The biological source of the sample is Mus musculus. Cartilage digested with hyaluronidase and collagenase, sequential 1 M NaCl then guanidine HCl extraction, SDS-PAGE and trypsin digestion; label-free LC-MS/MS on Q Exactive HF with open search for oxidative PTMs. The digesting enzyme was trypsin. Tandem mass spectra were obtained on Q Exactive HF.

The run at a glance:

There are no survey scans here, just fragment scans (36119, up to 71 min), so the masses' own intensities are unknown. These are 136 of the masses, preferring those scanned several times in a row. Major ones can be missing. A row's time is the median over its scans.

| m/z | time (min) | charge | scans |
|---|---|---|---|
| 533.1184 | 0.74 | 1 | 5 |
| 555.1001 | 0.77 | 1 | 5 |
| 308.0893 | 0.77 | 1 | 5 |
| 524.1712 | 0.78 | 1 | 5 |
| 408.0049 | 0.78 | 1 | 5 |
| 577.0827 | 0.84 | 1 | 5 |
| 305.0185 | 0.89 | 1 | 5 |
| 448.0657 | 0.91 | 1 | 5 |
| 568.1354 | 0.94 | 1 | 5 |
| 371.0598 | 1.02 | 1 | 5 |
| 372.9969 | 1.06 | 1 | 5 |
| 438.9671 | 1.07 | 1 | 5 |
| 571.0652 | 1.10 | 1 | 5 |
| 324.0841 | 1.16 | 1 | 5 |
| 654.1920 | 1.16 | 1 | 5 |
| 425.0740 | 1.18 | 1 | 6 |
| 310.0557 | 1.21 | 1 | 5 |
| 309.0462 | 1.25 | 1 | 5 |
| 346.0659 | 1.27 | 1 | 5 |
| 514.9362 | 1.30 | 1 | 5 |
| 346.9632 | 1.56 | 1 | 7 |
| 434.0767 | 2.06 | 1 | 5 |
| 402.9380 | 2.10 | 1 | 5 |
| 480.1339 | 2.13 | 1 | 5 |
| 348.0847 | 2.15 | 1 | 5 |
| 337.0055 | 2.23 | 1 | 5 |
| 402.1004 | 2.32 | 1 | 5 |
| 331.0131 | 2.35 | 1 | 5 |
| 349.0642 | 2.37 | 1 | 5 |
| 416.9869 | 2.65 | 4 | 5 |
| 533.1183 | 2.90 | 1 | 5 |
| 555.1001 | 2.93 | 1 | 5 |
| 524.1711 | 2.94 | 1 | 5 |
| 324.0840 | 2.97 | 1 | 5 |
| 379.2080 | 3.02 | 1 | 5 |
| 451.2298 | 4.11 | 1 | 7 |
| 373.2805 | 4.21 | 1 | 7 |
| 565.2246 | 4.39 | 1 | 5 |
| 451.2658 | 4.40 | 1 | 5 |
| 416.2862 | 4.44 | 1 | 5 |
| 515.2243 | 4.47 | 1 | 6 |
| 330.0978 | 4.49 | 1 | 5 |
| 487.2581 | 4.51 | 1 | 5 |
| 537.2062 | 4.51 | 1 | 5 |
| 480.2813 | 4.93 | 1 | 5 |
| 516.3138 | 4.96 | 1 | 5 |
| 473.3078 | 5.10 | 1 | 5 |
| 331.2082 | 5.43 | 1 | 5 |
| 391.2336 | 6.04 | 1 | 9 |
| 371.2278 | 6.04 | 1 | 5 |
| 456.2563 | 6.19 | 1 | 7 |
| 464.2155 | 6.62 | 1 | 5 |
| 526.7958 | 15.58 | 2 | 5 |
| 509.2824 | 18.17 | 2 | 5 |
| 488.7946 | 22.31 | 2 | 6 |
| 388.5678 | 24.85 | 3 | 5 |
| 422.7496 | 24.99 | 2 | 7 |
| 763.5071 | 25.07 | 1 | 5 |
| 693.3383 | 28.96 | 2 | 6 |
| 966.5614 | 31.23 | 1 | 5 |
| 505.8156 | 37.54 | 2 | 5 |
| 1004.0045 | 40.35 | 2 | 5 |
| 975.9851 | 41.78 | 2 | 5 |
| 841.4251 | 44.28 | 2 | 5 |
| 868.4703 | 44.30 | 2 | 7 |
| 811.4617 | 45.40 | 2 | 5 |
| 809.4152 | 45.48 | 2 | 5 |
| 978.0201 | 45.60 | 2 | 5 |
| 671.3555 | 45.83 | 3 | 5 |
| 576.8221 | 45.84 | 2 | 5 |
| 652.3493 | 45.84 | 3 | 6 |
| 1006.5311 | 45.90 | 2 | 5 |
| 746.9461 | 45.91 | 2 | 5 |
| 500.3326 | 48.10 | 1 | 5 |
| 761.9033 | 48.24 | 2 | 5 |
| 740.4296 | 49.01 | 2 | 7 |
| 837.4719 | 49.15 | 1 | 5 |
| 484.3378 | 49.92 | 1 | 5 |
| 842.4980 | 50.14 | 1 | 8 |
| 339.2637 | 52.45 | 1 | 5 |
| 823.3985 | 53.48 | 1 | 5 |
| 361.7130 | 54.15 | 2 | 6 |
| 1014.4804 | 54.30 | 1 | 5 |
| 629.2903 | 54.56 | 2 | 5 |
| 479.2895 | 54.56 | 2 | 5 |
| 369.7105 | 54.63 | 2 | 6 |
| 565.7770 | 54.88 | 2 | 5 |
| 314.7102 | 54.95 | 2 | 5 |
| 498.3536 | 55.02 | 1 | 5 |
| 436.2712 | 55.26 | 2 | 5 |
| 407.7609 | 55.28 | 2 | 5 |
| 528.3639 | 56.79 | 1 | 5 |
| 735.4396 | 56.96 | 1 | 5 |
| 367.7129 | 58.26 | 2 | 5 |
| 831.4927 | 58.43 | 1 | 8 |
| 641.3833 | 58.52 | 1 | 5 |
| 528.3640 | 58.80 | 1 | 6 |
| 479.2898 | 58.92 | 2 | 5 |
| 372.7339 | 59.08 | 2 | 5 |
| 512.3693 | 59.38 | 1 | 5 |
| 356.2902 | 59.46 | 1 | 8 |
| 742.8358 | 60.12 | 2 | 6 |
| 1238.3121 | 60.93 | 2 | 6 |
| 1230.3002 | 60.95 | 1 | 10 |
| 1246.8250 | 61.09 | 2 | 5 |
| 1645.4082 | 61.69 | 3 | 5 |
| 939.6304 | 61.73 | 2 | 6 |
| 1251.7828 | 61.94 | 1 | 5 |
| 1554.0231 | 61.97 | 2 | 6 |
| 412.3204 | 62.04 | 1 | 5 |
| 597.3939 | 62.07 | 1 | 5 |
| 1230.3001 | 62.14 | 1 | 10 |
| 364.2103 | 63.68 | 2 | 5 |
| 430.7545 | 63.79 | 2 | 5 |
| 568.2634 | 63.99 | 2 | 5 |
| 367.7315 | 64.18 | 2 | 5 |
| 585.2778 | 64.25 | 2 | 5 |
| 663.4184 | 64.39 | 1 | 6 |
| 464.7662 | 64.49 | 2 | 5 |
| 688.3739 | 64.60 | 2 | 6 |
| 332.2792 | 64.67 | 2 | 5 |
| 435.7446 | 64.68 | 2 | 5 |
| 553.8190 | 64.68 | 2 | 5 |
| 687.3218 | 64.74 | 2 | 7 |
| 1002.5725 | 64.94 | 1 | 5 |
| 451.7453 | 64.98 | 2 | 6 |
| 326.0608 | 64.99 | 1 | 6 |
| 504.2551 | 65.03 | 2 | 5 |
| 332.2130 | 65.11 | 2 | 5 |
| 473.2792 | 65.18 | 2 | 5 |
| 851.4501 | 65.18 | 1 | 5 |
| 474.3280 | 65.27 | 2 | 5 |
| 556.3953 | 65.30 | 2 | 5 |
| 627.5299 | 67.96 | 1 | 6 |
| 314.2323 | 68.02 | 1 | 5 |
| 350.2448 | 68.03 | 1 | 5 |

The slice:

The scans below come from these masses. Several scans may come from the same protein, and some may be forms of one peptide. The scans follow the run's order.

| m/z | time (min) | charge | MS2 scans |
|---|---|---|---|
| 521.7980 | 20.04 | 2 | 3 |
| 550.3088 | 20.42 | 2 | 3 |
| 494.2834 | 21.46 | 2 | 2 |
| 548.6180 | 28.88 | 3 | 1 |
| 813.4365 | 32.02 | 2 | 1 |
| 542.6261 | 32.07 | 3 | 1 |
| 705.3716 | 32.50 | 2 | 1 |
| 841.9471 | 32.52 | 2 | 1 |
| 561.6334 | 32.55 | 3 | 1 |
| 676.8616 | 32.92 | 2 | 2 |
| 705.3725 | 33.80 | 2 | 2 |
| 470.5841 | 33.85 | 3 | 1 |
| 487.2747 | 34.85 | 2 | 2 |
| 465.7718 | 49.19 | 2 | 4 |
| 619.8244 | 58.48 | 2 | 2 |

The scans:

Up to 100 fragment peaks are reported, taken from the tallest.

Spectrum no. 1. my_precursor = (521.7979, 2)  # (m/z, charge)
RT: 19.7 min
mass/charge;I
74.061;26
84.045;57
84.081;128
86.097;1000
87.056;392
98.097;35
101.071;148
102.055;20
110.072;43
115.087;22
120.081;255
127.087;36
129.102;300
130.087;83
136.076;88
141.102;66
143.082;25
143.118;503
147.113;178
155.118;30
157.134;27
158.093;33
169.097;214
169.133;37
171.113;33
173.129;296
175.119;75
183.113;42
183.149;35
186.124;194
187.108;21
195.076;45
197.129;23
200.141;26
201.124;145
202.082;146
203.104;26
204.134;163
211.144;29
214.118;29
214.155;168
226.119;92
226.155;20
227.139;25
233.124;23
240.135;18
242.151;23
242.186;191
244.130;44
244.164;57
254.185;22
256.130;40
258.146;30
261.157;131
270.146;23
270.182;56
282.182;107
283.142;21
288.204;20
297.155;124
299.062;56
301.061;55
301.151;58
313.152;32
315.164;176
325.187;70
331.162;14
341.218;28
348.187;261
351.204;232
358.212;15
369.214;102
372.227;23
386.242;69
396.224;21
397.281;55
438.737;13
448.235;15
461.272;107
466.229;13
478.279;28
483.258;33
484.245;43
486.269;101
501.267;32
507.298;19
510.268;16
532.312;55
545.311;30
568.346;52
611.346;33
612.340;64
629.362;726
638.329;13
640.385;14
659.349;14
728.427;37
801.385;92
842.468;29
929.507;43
Rank 1: ISNVPAISNK
Confidence: 99%
From: Prolargin (Prelp, Q9JK53)
Identified fragments:
Imm-K-NH3: 84.081
Imm-L/I: 86.097
Imm-N: 87.056
y1-H2O: 129.102
y1-NH3: 130.087
y1: 147.113
a2: 173.129
b2-H2O: 183.113
b2: 201.124
y2-NH3: 244.130
y5-NH3(2+): 258.146
y2: 261.157
int PAI: 282.182
int SNV-H2O: 283.142
b3-H2O: 297.155
int SNV: 301.151
b3: 315.164
y3-NH3: 331.162
y3: 348.187
int PAIS: 369.214
b4-H2O: 396.224
y4: 461.272
int PAISN: 483.258
y5: 532.312
y6-H2O: 611.346
y6-NH3: 612.340
y6: 629.362
y7: 728.427
y8: 842.468
y9: 929.507

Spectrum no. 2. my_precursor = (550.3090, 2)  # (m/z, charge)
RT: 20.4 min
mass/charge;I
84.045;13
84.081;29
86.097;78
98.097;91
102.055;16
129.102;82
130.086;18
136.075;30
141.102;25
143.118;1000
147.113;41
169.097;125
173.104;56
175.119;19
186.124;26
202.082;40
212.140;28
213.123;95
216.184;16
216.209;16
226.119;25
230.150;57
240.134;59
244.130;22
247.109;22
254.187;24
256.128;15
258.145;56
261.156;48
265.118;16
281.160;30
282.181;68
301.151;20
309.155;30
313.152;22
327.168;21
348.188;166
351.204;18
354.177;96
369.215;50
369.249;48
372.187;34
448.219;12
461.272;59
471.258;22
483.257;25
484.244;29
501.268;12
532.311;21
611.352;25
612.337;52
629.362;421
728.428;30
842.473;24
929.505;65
Against scan 1, this peptide measures about 57.02 Da heavier. Recurring here: scan 1's y2, y3, y4, y5, y6, y7, y8 and y9. Moved by the same mass: scan 1's b2 to 258.145, b3 to 372.187.
Rank 1: [+57.0215]-ISNVPAISNK
Confidence: 90%
From: Prolargin (Prelp, Q9JK53)
Identified fragments:
Imm-K-NH3: 84.081
Imm-L/I: 86.097
y1-H2O: 129.102
y1-NH3: 130.086
int PA-CO: 141.102
a1: 143.118
y1: 147.113
int PA: 169.097
int SN: 202.082
a2: 230.150
b2-H2O: 240.134
y2-NH3: 244.130
b2: 258.145
y2: 261.156
int PAI: 282.181
int SNV: 301.151
y3: 348.188
b3-H2O: 354.177
int PAIS: 369.215
b3: 372.187
y4: 461.272
b4: 471.258
int PAISN: 483.257
y5: 532.311
y6-H2O: 611.352
y6-NH3: 612.337
y6: 629.362
y7: 728.428
y8: 842.473
y9: 929.505

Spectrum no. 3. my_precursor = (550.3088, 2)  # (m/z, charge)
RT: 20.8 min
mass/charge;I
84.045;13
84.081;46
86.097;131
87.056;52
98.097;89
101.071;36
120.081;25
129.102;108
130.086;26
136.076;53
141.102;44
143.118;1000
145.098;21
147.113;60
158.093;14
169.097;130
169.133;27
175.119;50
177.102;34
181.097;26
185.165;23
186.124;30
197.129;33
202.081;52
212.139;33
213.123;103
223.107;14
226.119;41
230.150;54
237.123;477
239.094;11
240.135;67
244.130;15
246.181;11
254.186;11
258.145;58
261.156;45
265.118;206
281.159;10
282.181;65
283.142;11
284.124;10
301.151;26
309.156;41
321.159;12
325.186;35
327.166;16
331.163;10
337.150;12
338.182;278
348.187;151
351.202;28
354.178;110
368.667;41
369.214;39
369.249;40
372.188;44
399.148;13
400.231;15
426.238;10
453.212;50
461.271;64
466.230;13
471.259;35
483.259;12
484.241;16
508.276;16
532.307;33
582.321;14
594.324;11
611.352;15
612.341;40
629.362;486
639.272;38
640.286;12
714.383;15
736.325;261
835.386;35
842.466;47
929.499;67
Same precursor as scan 2 and at about the same time. Shared peaks include that scan's y1, y2, y3, y4, y5, y6, y8 and y9.
Rank 1: [+57.0215]-ISNVPAISNK
Confidence: 90%
From: Prolargin (Prelp, Q9JK53)
Identified fragments:
Imm-K-NH3: 84.081
Imm-L/I: 86.097
Imm-N: 87.056
y1-H2O: 129.102
y1-NH3: 130.086
int PA-CO: 141.102
a1: 143.118
y1: 147.113
int PA: 169.097
int VP-CO: 169.133
int VP: 197.129
int SN: 202.081
a2: 230.150
b2-H2O: 240.135
y2-NH3: 244.130
b2: 258.145
y2: 261.156
int PAI: 282.181
int SNV-H2O: 283.142
int SNV: 301.151
y3-NH3: 331.163
y3: 348.187
b3-H2O: 354.178
int PAIS: 369.214
b3: 372.188
y4: 461.271
b4: 471.259
int PAISN: 483.259
y5: 532.307
y6-H2O: 611.352
y6-NH3: 612.341
y6: 629.362
y8: 842.466
y9: 929.499

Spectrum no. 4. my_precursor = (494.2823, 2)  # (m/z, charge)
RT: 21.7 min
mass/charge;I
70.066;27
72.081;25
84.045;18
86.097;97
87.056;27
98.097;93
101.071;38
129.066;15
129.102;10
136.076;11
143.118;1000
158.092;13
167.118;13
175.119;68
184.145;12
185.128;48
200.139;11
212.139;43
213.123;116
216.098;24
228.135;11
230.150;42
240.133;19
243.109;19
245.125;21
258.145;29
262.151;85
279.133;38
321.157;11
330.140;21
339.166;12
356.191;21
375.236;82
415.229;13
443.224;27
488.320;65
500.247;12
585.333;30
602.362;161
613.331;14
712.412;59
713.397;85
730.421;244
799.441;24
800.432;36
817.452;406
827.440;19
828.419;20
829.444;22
Rank 1: [+57.0215]-LSQNLISR
Confidence: 85%
From: Prolargin (Prelp, Q9JK53)
Identified fragments:
Imm-Q-NH3: 84.045
Imm-L/I: 86.097
Imm-N: 87.056
Imm-Q: 101.071
a1: 143.118
y1-NH3: 158.092
y1: 175.119
int NL-CO: 200.139
int SQ: 216.098
int NL: 228.135
a2: 230.150
b2-H2O: 240.133
int QN: 243.109
y2-NH3: 245.125
b2: 258.145
y2: 262.151
int SQN: 330.140
int QNL: 356.191
y3: 375.236
int SQNL: 443.224
y4: 488.320
b4: 500.247
y5-NH3: 585.333
y5: 602.362
b5: 613.331
y6-H2O: 712.412
y6-NH3: 713.397
y6: 730.421
y7-H2O: 799.441
y7-NH3: 800.432
y7: 817.452

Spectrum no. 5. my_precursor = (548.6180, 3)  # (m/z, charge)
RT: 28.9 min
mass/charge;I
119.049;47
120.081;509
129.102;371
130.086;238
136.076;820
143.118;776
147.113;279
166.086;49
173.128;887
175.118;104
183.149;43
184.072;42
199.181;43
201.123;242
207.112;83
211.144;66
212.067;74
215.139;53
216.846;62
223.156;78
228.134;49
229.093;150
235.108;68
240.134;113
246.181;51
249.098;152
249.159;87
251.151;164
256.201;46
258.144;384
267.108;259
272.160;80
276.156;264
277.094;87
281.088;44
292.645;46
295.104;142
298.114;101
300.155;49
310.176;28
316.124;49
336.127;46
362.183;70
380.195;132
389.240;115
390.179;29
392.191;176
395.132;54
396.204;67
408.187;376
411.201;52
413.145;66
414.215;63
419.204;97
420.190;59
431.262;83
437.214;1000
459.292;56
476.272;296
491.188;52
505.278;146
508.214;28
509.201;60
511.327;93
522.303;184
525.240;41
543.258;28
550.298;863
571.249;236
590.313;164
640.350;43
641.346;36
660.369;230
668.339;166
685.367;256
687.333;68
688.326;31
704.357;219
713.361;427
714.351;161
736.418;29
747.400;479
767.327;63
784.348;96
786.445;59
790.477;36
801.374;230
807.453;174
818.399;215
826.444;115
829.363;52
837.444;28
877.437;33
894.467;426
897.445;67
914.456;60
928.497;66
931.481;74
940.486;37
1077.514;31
Rank 1: [+57.0215]-LEHLYLNNNSIEK
Confidence: 70%
From: Prolargin (Prelp, Q9JK53), if the peptide is right
Identified fragments:
y1-H2O: 129.102
y1-NH3: 130.086
Imm-Y: 136.076
a1: 143.118
y1: 147.113
int SI-CO: 173.128
int SI: 201.123
int HL-CO: 223.156
int LN: 228.134
int NN: 229.093
int EH-H2O: 249.098
int HL: 251.151
y2-H2O: 258.144
int EH: 267.108
a2: 272.160
y2: 276.156
int NNS-H2O: 298.114
b2: 300.155
int NNS: 316.124
int EHL-H2O: 362.183
int EHL: 380.195
y3: 389.240
int HLY: 414.215
b3-H2O: 419.204
b3: 437.214
y4: 476.272
a4: 522.303
int EHLY: 543.258
b4: 550.298
y5: 590.313
a5: 685.367
y6-NH3: 687.333
y6: 704.357
b5: 713.361
y7-NH3: 801.374
y7: 818.399
b6: 826.444
y8-NH3: 914.456
y8: 931.481
b7: 940.486
y9-NH3: 1077.514

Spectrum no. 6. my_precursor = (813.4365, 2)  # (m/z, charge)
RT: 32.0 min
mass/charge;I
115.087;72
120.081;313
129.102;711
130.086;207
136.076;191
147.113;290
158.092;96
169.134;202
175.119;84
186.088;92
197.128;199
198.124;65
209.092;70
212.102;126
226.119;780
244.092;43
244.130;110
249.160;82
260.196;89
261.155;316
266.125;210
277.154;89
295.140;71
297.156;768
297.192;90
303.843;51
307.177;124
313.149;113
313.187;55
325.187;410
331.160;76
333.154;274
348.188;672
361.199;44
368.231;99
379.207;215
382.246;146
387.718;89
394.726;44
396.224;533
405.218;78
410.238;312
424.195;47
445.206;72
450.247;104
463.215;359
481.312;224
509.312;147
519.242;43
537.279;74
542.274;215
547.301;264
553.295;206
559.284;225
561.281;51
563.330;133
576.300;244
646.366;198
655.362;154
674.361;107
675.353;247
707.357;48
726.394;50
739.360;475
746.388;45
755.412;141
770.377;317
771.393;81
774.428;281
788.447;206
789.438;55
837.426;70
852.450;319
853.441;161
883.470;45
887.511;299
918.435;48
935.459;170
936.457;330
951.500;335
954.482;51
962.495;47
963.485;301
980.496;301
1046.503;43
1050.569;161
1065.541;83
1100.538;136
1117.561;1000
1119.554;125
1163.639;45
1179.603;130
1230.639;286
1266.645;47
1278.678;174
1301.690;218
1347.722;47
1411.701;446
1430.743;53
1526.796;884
Rank 1: VPQAIHQLYLDSNK
Confidence: 99%
From: Prolargin (Prelp, Q9JK53)
Identified fragments:
y1-H2O: 129.102
y1-NH3: 130.086
Imm-Y: 136.076
y1: 147.113
a2: 169.134
b2: 197.128
int PQ-CO: 198.124
int PQ: 226.119
y2-NH3: 244.130
int LY-CO: 249.160
y2: 261.155
int HQ: 266.125
int LY: 277.154
int PQA: 297.156
a3: 297.192
b3-H2O: 307.177
int QAI: 313.187
b3: 325.187
y3-NH3: 331.160
y3: 348.188
a4: 368.231
b7-NH3(2+): 379.207
b7(2+): 387.718
b4: 396.224
int PQAI: 410.238
y4-H2O: 445.206
int QAIH: 450.247
y4: 463.215
a5: 481.312
b5: 509.312
int HQLY: 542.274
int PQAIH: 547.301
y9(2+): 559.284
y5: 576.300
b6: 646.366
b12-H2O(2+): 674.361
int PQAIHQ: 675.353
y6: 739.360
b7: 774.428
y7: 852.450
b8: 887.511
y8-H2O: 962.495
y8-NH3: 963.485
y8: 980.496
b9: 1050.569
y9-NH3: 1100.538
y9: 1117.561
b10: 1163.639
y10: 1230.639
b11: 1278.678
y11: 1301.690
b12-H2O: 1347.722
y13: 1526.796

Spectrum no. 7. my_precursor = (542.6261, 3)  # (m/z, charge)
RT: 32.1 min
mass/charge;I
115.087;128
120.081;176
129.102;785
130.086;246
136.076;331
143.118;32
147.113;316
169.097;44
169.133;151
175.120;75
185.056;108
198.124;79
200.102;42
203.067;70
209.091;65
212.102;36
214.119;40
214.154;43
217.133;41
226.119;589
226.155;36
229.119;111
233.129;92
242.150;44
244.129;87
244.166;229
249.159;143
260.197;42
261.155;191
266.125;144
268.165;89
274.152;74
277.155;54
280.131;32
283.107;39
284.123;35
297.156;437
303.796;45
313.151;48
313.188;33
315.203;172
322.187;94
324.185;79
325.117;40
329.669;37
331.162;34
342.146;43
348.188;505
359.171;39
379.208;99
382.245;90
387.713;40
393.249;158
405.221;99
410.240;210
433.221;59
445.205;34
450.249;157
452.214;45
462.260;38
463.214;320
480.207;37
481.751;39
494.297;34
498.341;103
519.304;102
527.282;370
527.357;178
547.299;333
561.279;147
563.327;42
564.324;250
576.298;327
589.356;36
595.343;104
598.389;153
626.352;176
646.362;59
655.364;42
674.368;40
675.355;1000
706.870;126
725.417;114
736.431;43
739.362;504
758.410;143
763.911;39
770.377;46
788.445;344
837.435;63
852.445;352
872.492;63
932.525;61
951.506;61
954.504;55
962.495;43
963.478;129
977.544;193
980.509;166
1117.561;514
Same neutral mass as scan 6, at another charge and at about the same time. Recurring here: that scan's y2, y3, y4, y5, y6, y7, y8 and y9.
Rank 1: VPQAIHQLYLDSNK
Confidence: 99%
From: Prolargin (Prelp, Q9JK53)
Identified fragments:
y1-H2O: 129.102
y1-NH3: 130.086
Imm-Y: 136.076
y1: 147.113
a2: 169.133
y2-NH3: 244.129
y2: 261.155
int PQA: 297.156
int QAI: 313.188
int AIH: 322.187
y3-NH3: 331.162
y3: 348.188
int IHQ: 379.208
b7(2+): 387.713
int PQAI: 410.240
y4-H2O: 445.205
y4: 463.214
y8-H2O(2+): 481.751
int PQAIH: 547.299
y5: 576.298
b6: 646.362
int PQAIHQ: 675.355
y6: 739.362
y7: 852.445
y8-H2O: 962.495
y8-NH3: 963.478
y8: 980.509
y9: 1117.561

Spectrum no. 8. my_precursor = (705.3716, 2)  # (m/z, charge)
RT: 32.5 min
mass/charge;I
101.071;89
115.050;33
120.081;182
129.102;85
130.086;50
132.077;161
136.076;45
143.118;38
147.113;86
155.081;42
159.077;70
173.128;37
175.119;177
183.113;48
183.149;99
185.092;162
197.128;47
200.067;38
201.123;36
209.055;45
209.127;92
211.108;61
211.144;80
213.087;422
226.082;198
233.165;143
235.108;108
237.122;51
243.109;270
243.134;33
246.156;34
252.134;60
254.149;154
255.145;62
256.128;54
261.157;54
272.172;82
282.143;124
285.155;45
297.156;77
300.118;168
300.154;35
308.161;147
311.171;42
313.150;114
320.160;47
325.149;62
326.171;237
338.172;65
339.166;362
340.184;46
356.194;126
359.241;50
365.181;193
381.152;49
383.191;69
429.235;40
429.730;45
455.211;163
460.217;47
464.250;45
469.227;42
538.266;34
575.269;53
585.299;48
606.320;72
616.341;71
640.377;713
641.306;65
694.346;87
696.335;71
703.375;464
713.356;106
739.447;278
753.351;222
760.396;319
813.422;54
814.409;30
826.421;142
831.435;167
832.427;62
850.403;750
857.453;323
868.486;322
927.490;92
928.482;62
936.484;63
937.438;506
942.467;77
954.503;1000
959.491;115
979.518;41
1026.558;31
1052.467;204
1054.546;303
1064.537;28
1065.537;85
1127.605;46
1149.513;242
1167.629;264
Rank 1: NQLE[+57.0215]EVPSALPR
Confidence: 75%
From: Prolargin (Prelp, Q9JK53), if the peptide is right
Identified fragments:
Imm-Q: 101.071
y1: 175.119
b2-NH3: 226.082
b2: 243.109
y2-NH3: 255.145
int PSA: 256.128
y2: 272.172
int EVP-H2O: 308.161
int EVP: 326.171
b3-NH3: 339.166
b3: 356.194
y6: 640.377
y7: 739.447
b6-NH3: 753.351
b7-NH3: 850.403
y8: 868.486
b8-NH3: 937.438
y9: 1054.546
y10: 1167.629

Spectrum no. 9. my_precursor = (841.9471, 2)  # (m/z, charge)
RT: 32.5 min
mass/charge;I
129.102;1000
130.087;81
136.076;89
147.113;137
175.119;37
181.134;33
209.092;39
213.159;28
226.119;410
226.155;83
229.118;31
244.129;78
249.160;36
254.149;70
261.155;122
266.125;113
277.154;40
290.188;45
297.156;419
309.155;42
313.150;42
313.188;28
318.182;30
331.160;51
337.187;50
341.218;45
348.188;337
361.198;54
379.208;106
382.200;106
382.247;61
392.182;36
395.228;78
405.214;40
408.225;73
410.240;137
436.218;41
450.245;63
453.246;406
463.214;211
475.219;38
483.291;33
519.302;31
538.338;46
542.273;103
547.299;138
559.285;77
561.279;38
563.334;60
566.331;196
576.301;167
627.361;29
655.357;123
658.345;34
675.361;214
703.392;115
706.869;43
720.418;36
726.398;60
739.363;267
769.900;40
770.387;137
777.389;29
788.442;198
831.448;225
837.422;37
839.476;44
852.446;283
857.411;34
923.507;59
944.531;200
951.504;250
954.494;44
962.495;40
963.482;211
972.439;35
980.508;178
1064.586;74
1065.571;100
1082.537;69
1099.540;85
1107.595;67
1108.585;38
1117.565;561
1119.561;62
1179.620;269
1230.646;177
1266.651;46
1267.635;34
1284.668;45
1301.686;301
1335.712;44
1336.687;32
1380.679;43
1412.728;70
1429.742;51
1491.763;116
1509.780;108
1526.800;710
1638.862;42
Against scan 6, this peptide measures about 57.02 Da heavier. Shared peaks include scan 6's y6, y7, y8, y9, y9(2+), y10, y11 and y13. Shifted by that mass: scan 6's b2 to 254.149, b4 to 453.246, b5 to 566.331, b6 to 703.392, b7 to 831.448.
Rank 1: [+57.0215]-VPQAIHQLYLDSNK
Confidence: 90%
From: Prolargin (Prelp, Q9JK53)
Identified fragments:
a1: 129.102
y1-NH3: 130.087
Imm-Y: 136.076
y1: 147.113
int PQ: 226.119
a2: 226.155
int LD: 229.118
y2-NH3: 244.129
int LY-CO: 249.160
b2: 254.149
y2: 261.155
int HQ: 266.125
int LY: 277.154
int PQA: 297.156
int QAI: 313.188
y3-NH3: 331.160
y3: 348.188
int IHQ: 379.208
int YLD: 392.182
int QLY: 405.214
int PQAI: 410.240
b4-NH3: 436.218
int QAIH: 450.245
b4: 453.246
y4: 463.214
a5: 538.338
int HQLY: 542.273
int PQAIH: 547.299
y9(2+): 559.285
b5: 566.331
y5: 576.301
int PQAIHQ: 675.361
b6: 703.392
y12-NH3(2+): 706.869
y6: 739.363
b7: 831.448
y7: 852.446
b8: 944.531
y8-H2O: 962.495
y8-NH3: 963.482
y8: 980.508
b9: 1107.595
y9: 1117.565
y10: 1230.646
y11-NH3: 1284.668
y11: 1301.686
b11: 1335.712
y12-NH3: 1412.728
y12: 1429.742
y13-NH3: 1509.780
y13: 1526.800

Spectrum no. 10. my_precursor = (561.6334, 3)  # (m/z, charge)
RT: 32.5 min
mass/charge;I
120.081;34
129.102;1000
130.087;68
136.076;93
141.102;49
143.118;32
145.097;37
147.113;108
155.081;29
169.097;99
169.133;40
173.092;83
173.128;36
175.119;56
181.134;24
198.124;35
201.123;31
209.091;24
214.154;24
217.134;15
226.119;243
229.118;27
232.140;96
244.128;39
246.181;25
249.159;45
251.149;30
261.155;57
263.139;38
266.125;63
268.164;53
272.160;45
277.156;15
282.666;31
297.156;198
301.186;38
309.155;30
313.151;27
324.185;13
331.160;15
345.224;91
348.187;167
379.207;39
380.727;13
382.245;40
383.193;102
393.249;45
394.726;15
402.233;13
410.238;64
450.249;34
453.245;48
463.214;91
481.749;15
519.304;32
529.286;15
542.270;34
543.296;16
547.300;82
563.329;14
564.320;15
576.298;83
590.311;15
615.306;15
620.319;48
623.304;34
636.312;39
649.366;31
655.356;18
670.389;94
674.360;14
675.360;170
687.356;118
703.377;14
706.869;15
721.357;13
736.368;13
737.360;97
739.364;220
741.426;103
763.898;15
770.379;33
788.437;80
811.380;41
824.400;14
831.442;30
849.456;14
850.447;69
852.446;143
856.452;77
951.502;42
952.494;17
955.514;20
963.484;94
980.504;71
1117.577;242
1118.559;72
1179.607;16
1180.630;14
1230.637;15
The same neutral mass as scan 9, at another charge and at about the same time. Shared peaks include scan 9's y3, y4, y5, y6, y7, y8, y9 and y10.
Rank 1: [+57.0215]-VPQAIHQLYLDSNK
Confidence: 90%
From: Prolargin (Prelp, Q9JK53)
Identified fragments:
a1: 129.102
y1-NH3: 130.087
Imm-Y: 136.076
y1: 147.113
int PQ-CO: 198.124
int LD-CO: 201.123
int PQ: 226.119
int LD: 229.118
y2-NH3: 244.128
int LY-CO: 249.159
int IH: 251.149
y2: 261.155
int HQ: 266.125
int LY: 277.156
int PQA: 297.156
y3-NH3: 331.160
y3: 348.187
int IHQ: 379.207
int PQAI: 410.238
int QAIH: 450.249
b4: 453.245
y4: 463.214
y8-H2O(2+): 481.749
int HQLY: 542.270
int PQAIH: 547.300
y5: 576.298
int PQAIHQ: 675.360
b6: 703.377
y12-NH3(2+): 706.869
y6-H2O: 721.357
y6: 739.364
y13(2+): 763.898
b7: 831.442
y7: 852.446
y8-NH3: 963.484
y8: 980.504
y9: 1117.577
y10: 1230.637

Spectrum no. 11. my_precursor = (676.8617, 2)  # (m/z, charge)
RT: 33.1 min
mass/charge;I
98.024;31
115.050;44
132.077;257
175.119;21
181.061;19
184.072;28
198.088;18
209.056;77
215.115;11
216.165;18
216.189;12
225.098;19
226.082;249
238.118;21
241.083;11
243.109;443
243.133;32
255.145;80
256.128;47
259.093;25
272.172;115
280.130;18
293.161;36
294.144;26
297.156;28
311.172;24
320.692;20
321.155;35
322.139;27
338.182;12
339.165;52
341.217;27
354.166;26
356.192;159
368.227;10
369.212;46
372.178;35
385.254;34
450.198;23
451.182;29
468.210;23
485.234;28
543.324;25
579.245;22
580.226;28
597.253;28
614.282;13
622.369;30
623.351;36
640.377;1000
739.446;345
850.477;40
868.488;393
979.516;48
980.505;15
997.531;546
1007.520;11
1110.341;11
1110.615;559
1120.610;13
Rank 1: NQLEEVPSALPR
Confidence: 99%
From: Prolargin (Prelp, Q9JK53)
Identified fragments:
y1: 175.119
a2: 215.115
b2-H2O: 225.098
b2-NH3: 226.082
int PSA-H2O: 238.118
int EE-H2O: 241.083
b2: 243.109
int LE: 243.133
y2-NH3: 255.145
int PSA: 256.128
int EE: 259.093
y2: 272.172
y6(2+): 320.692
b3-H2O: 338.182
b3-NH3: 339.165
int LEE-H2O: 354.166
b3: 356.192
y3-NH3: 368.227
int PSAL: 369.212
int LEE: 372.178
y3: 385.254
b4-NH3: 468.210
b4: 485.234
y5: 543.324
b5-NH3: 597.253
b5: 614.282
y6-H2O: 622.369
y6-NH3: 623.351
y6: 640.377
y7: 739.446
y8-H2O: 850.477
y8: 868.488
y9-H2O: 979.516
y9-NH3: 980.505
y9: 997.531
y10: 1110.615

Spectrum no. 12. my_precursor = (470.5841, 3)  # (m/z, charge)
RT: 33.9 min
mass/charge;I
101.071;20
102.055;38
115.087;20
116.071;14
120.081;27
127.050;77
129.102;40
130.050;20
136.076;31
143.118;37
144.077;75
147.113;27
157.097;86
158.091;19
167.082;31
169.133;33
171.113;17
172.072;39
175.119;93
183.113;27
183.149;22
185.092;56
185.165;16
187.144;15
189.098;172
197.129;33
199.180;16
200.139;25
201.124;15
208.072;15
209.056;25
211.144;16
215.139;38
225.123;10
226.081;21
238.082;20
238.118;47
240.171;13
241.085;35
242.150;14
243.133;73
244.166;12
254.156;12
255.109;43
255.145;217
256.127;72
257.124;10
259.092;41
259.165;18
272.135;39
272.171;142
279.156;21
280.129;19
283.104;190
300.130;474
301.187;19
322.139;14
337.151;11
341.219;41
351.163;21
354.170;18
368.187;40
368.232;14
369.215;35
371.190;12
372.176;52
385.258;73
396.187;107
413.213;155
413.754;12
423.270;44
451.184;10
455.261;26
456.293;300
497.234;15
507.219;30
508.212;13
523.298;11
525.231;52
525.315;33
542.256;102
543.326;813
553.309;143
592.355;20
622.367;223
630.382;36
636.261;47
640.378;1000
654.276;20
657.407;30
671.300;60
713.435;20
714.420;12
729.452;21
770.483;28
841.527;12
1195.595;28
Against scan 11, the neutral mass is about 57.02 Da heavier. The peaks in common include scan 11's y1, y2, y3, y5 and y6. Shifted by that mass: that scan's b2 to 300.130, b3 to 413.213, b4 to 542.256, b5 to 671.300.
Rank 1: [+57.0215]-NQLEEVPSALPR
Confidence: 85%
From: Prolargin (Prelp, Q9JK53)
Identified fragments:
Imm-Q: 101.071
Imm-E: 102.055
a1: 144.077
int PS-CO: 157.097
y1-NH3: 158.091
int PS-H2O: 167.082
int VP-CO: 169.133
b1: 172.072
y1: 175.119
int LP-CO: 183.149
int PS: 185.092
int VP: 197.129
int LP: 211.144
int LE-CO: 215.139
int LE-H2O: 225.123
int PSA-H2O: 238.118
int QL: 242.150
int LE: 243.133
y2-NH3: 255.145
int PSA: 256.127
int EE: 259.092
a2: 272.135
y2: 272.171
b2-NH3: 283.104
b2: 300.130
y3-NH3: 368.232
int PSAL: 369.215
int QLE: 371.190
int LEE: 372.176
y3: 385.258
b3-NH3: 396.187
b3: 413.213
y4: 456.293
b4-NH3: 525.231
y5-H2O: 525.315
b4: 542.256
y5: 543.326
y6-H2O: 622.367
y6: 640.378
b5-NH3: 654.276
b5: 671.300

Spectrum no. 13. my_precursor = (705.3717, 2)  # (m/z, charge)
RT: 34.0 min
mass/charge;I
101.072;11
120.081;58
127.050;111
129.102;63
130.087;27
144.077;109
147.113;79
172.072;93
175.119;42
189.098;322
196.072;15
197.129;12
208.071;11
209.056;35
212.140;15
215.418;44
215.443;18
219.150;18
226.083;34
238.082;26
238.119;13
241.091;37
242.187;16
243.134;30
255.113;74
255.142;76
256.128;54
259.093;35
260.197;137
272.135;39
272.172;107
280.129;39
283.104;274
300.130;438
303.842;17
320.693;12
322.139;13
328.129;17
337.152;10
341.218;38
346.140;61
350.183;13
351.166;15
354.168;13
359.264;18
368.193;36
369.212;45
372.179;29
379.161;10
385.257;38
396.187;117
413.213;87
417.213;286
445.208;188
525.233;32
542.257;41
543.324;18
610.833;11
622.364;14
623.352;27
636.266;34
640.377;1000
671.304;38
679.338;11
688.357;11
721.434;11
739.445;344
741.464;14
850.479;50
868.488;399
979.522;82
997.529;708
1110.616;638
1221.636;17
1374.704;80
The same neutral mass as scan 12, in a different charge state and at about the same time. Shared peaks include scan 12's b3, b4, b5, y1, y2, y3, y5 and y6.
Rank 1: [+57.0215]-NQLEEVPSALPR
Confidence: 85%
From: Prolargin (Prelp, Q9JK53)
Identified fragments:
Imm-Q: 101.072
a1: 144.077
b1: 172.072
y1: 175.119
int VP: 197.129
int PSA-H2O: 238.119
int LE: 243.134
y2-NH3: 255.142
int PSA: 256.128
int EE: 259.093
a2: 272.135
y2: 272.172
b2-NH3: 283.104
b2: 300.130
y6(2+): 320.693
int LEE-H2O: 354.168
int PSAL: 369.212
int LEE: 372.179
y3: 385.257
b3-NH3: 396.187
b3: 413.213
b4-NH3: 525.233
b4: 542.257
y5: 543.324
y11-H2O(2+): 610.833
y6-H2O: 622.364
y6-NH3: 623.352
y6: 640.377
b5: 671.304
y7-H2O: 721.434
y7: 739.445
y8-H2O: 850.479
y8: 868.488
y9-H2O: 979.522
y9: 997.529
y10: 1110.616
y11-NH3: 1221.636

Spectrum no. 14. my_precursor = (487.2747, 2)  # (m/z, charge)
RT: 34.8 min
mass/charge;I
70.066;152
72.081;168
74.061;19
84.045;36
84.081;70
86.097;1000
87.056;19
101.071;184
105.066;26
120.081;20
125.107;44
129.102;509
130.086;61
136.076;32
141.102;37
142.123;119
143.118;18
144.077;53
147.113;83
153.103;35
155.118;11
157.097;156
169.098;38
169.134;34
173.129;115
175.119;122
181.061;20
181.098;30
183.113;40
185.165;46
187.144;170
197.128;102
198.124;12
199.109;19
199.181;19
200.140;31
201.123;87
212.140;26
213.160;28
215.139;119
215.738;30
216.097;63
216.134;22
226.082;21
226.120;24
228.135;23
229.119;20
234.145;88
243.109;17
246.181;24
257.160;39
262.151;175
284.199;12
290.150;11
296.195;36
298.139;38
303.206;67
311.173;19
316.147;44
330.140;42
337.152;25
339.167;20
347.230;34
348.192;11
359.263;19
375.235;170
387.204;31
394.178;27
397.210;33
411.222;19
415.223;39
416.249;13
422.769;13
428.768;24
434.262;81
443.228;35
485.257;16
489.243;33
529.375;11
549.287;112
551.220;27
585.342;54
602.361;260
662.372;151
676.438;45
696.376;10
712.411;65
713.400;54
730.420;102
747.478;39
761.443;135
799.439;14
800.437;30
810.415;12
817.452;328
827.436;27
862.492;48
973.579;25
Against scan 4, the neutral mass is about 14.02 Da lighter. Shared peaks include that scan's y1, y2, y3, y5, y6 and y7.
Rank 1: [+43.0058]-LSQNLISR
Confidence: 90%
From: Prolargin (Prelp, Q9JK53)
Identified fragments:
Imm-Q-NH3: 84.045
Imm-L/I: 86.097
Imm-N: 87.056
Imm-Q: 101.071
a1: 129.102
b1: 157.097
int IS-CO: 173.129
y1: 175.119
int IS-H2O: 183.113
int NL-CO: 200.140
int IS: 201.123
int SQ: 216.097
a2: 216.134
b2-H2O: 226.120
int NL: 228.135
int QN: 243.109
y2: 262.151
int SQN: 330.140
y3: 375.235
y5: 602.361
y6-NH3: 713.400
y6: 730.420
y7: 817.452

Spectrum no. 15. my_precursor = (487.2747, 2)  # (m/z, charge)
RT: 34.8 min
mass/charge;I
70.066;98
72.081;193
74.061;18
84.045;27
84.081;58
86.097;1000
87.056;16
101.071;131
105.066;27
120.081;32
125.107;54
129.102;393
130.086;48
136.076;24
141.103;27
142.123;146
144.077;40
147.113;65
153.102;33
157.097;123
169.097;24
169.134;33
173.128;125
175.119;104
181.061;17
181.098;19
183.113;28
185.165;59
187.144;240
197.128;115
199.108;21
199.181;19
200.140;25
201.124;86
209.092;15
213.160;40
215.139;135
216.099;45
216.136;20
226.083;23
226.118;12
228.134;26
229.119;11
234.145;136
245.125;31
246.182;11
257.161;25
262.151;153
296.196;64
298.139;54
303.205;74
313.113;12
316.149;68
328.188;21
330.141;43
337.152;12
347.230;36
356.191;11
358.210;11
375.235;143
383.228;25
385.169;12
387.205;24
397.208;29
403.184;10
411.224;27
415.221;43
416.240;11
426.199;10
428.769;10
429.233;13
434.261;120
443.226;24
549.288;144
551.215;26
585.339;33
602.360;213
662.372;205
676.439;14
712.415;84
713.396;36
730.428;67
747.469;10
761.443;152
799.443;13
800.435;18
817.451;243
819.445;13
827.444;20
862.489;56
The same precursor as scan 14 and at about the same time. Recurring here: that scan's b1, y1, y2, y3, y5, y6 and y7.
Rank 1: [+43.0058]-LSQNLISR
Confidence: 90%
From: Prolargin (Prelp, Q9JK53)
Identified fragments:
Imm-Q-NH3: 84.045
Imm-L/I: 86.097
Imm-N: 87.056
Imm-Q: 101.071
a1: 129.102
b1: 157.097
int IS-CO: 173.128
y1: 175.119
int IS-H2O: 183.113
int NL-CO: 200.140
int IS: 201.124
int SQ: 216.099
a2: 216.136
b2-H2O: 226.118
int NL: 228.134
y2-NH3: 245.125
y2: 262.151
int SQN: 330.141
int QNL: 356.191
y3-NH3: 358.210
y3: 375.235
int SQNL: 443.226
y5-NH3: 585.339
y5: 602.360
y6-H2O: 712.415
y6-NH3: 713.396
y6: 730.428
y7-NH3: 800.435
y7: 817.451

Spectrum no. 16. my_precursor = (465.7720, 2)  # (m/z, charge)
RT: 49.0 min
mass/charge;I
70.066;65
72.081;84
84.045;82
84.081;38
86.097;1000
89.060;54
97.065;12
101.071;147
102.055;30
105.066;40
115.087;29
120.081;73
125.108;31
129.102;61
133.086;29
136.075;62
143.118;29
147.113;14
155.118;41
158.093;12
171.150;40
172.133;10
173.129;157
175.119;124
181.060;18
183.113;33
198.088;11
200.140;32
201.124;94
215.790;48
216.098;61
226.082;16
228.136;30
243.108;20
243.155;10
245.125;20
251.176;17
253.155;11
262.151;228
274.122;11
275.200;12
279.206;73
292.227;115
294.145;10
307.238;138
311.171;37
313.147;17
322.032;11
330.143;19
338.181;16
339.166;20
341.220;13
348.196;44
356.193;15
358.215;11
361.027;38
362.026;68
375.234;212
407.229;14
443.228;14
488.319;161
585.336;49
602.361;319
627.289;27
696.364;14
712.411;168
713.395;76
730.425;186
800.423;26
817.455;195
Compared with scan 4, this peptide measures about 57.02 Da lighter. The peaks in common include scan 4's y1, y2, y3, y4, y5, y6 and y7. Moved by the same mass: that scan's b2 to 201.124, b4 to 443.228.
Rank 1: LSQNLISR
Confidence: 99%
From: Prolargin (Prelp, Q9JK53)
Identified fragments:
Imm-Q-NH3: 84.045
Imm-L/I: 86.097
Imm-Q: 101.071
y1-NH3: 158.093
a2: 173.129
y1: 175.119
b2-H2O: 183.113
int SQ-H2O: 198.088
int NL-CO: 200.140
b2: 201.124
int SQ: 216.098
int NL: 228.136
int QN: 243.108
y2-NH3: 245.125
y2: 262.151
b3-H2O: 311.171
int SQN: 330.143
int NLI: 341.220
int QNL: 356.193
y3-NH3: 358.215
y3: 375.234
b4: 443.228
y4: 488.319
y5-NH3: 585.336
y5: 602.361
y6-H2O: 712.411
y6-NH3: 713.395
y6: 730.425
y7-NH3: 800.423
y7: 817.455

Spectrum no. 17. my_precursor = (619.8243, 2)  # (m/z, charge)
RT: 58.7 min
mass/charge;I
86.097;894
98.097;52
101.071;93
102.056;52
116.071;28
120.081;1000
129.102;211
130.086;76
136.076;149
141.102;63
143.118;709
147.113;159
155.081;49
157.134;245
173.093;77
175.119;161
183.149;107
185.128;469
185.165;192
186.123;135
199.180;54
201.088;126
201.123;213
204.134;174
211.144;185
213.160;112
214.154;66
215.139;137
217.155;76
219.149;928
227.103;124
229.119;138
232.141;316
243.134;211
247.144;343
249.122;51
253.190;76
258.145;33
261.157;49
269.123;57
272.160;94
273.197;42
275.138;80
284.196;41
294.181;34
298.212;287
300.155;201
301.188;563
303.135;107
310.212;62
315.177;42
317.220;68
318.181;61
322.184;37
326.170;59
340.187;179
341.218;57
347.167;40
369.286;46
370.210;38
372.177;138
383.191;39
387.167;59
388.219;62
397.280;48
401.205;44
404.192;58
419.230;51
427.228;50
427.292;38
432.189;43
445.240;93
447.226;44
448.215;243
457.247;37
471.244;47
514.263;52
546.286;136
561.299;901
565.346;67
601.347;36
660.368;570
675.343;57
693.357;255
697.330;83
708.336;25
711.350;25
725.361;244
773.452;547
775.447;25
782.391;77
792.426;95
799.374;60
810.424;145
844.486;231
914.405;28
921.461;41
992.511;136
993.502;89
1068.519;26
Rank 1: [+57.0215]-IETIPNGYFK
Confidence: 70%
From: Prolargin (Prelp, Q9JK53), if the peptide is right
Identified fragments:
Imm-L/I: 86.097
Imm-E: 102.056
Imm-F: 120.081
y1-H2O: 129.102
y1-NH3: 130.086
Imm-Y: 136.076
a1: 143.118
y1: 147.113
int PNG: 269.123
a2: 272.160
y2: 294.181
b2: 300.155
b3-H2O: 383.191
b3: 401.205
int PNGY: 432.189
y3: 457.247
y4: 514.263
y6-NH3: 708.336
y6: 725.361
b7: 782.391
y9: 1068.519

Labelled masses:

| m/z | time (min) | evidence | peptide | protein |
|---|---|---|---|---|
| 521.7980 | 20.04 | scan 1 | ISNVPAISNK | Prelp |
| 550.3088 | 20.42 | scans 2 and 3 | [+57.0215]-ISNVPAISNK | Prelp |
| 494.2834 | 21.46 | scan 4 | [+57.0215]-LSQNLISR | Prelp |
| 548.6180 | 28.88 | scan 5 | [+57.0215]-LEHLYLNNNSIEK (uncertain) | Prelp, if the peptide is right |
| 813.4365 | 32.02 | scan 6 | VPQAIHQLYLDSNK | Prelp |
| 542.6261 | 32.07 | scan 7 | VPQAIHQLYLDSNK | Prelp |
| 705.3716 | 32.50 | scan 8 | NQLE[+57.0215]EVPSALPR (uncertain) | Prelp, if the peptide is right |
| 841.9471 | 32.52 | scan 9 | [+57.0215]-VPQAIHQLYLDSNK | Prelp |
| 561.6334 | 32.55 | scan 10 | [+57.0215]-VPQAIHQLYLDSNK | Prelp |
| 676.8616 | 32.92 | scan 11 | NQLEEVPSALPR | Prelp |
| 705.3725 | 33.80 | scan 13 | [+57.0215]-NQLEEVPSALPR | Prelp |
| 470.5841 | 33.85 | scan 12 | [+57.0215]-NQLEEVPSALPR | Prelp |
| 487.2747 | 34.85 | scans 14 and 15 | [+43.0058]-LSQNLISR | Prelp |
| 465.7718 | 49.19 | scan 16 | LSQNLISR | Prelp |
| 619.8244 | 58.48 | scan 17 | [+57.0215]-IETIPNGYFK (uncertain) | Prelp, if the peptide is right |

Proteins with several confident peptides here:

- Scans 1, 2, 3, 4, 6, 7, 9, 10, 11, 12, 13, 14, 15 and 16: 4 peptides of Prolargin (Prelp, Q9JK53). These scans cover residues 156-167, 174-181, 236-249 and 299-308 of its 378 residues. Scans 5, 8 and 17 may belong here too.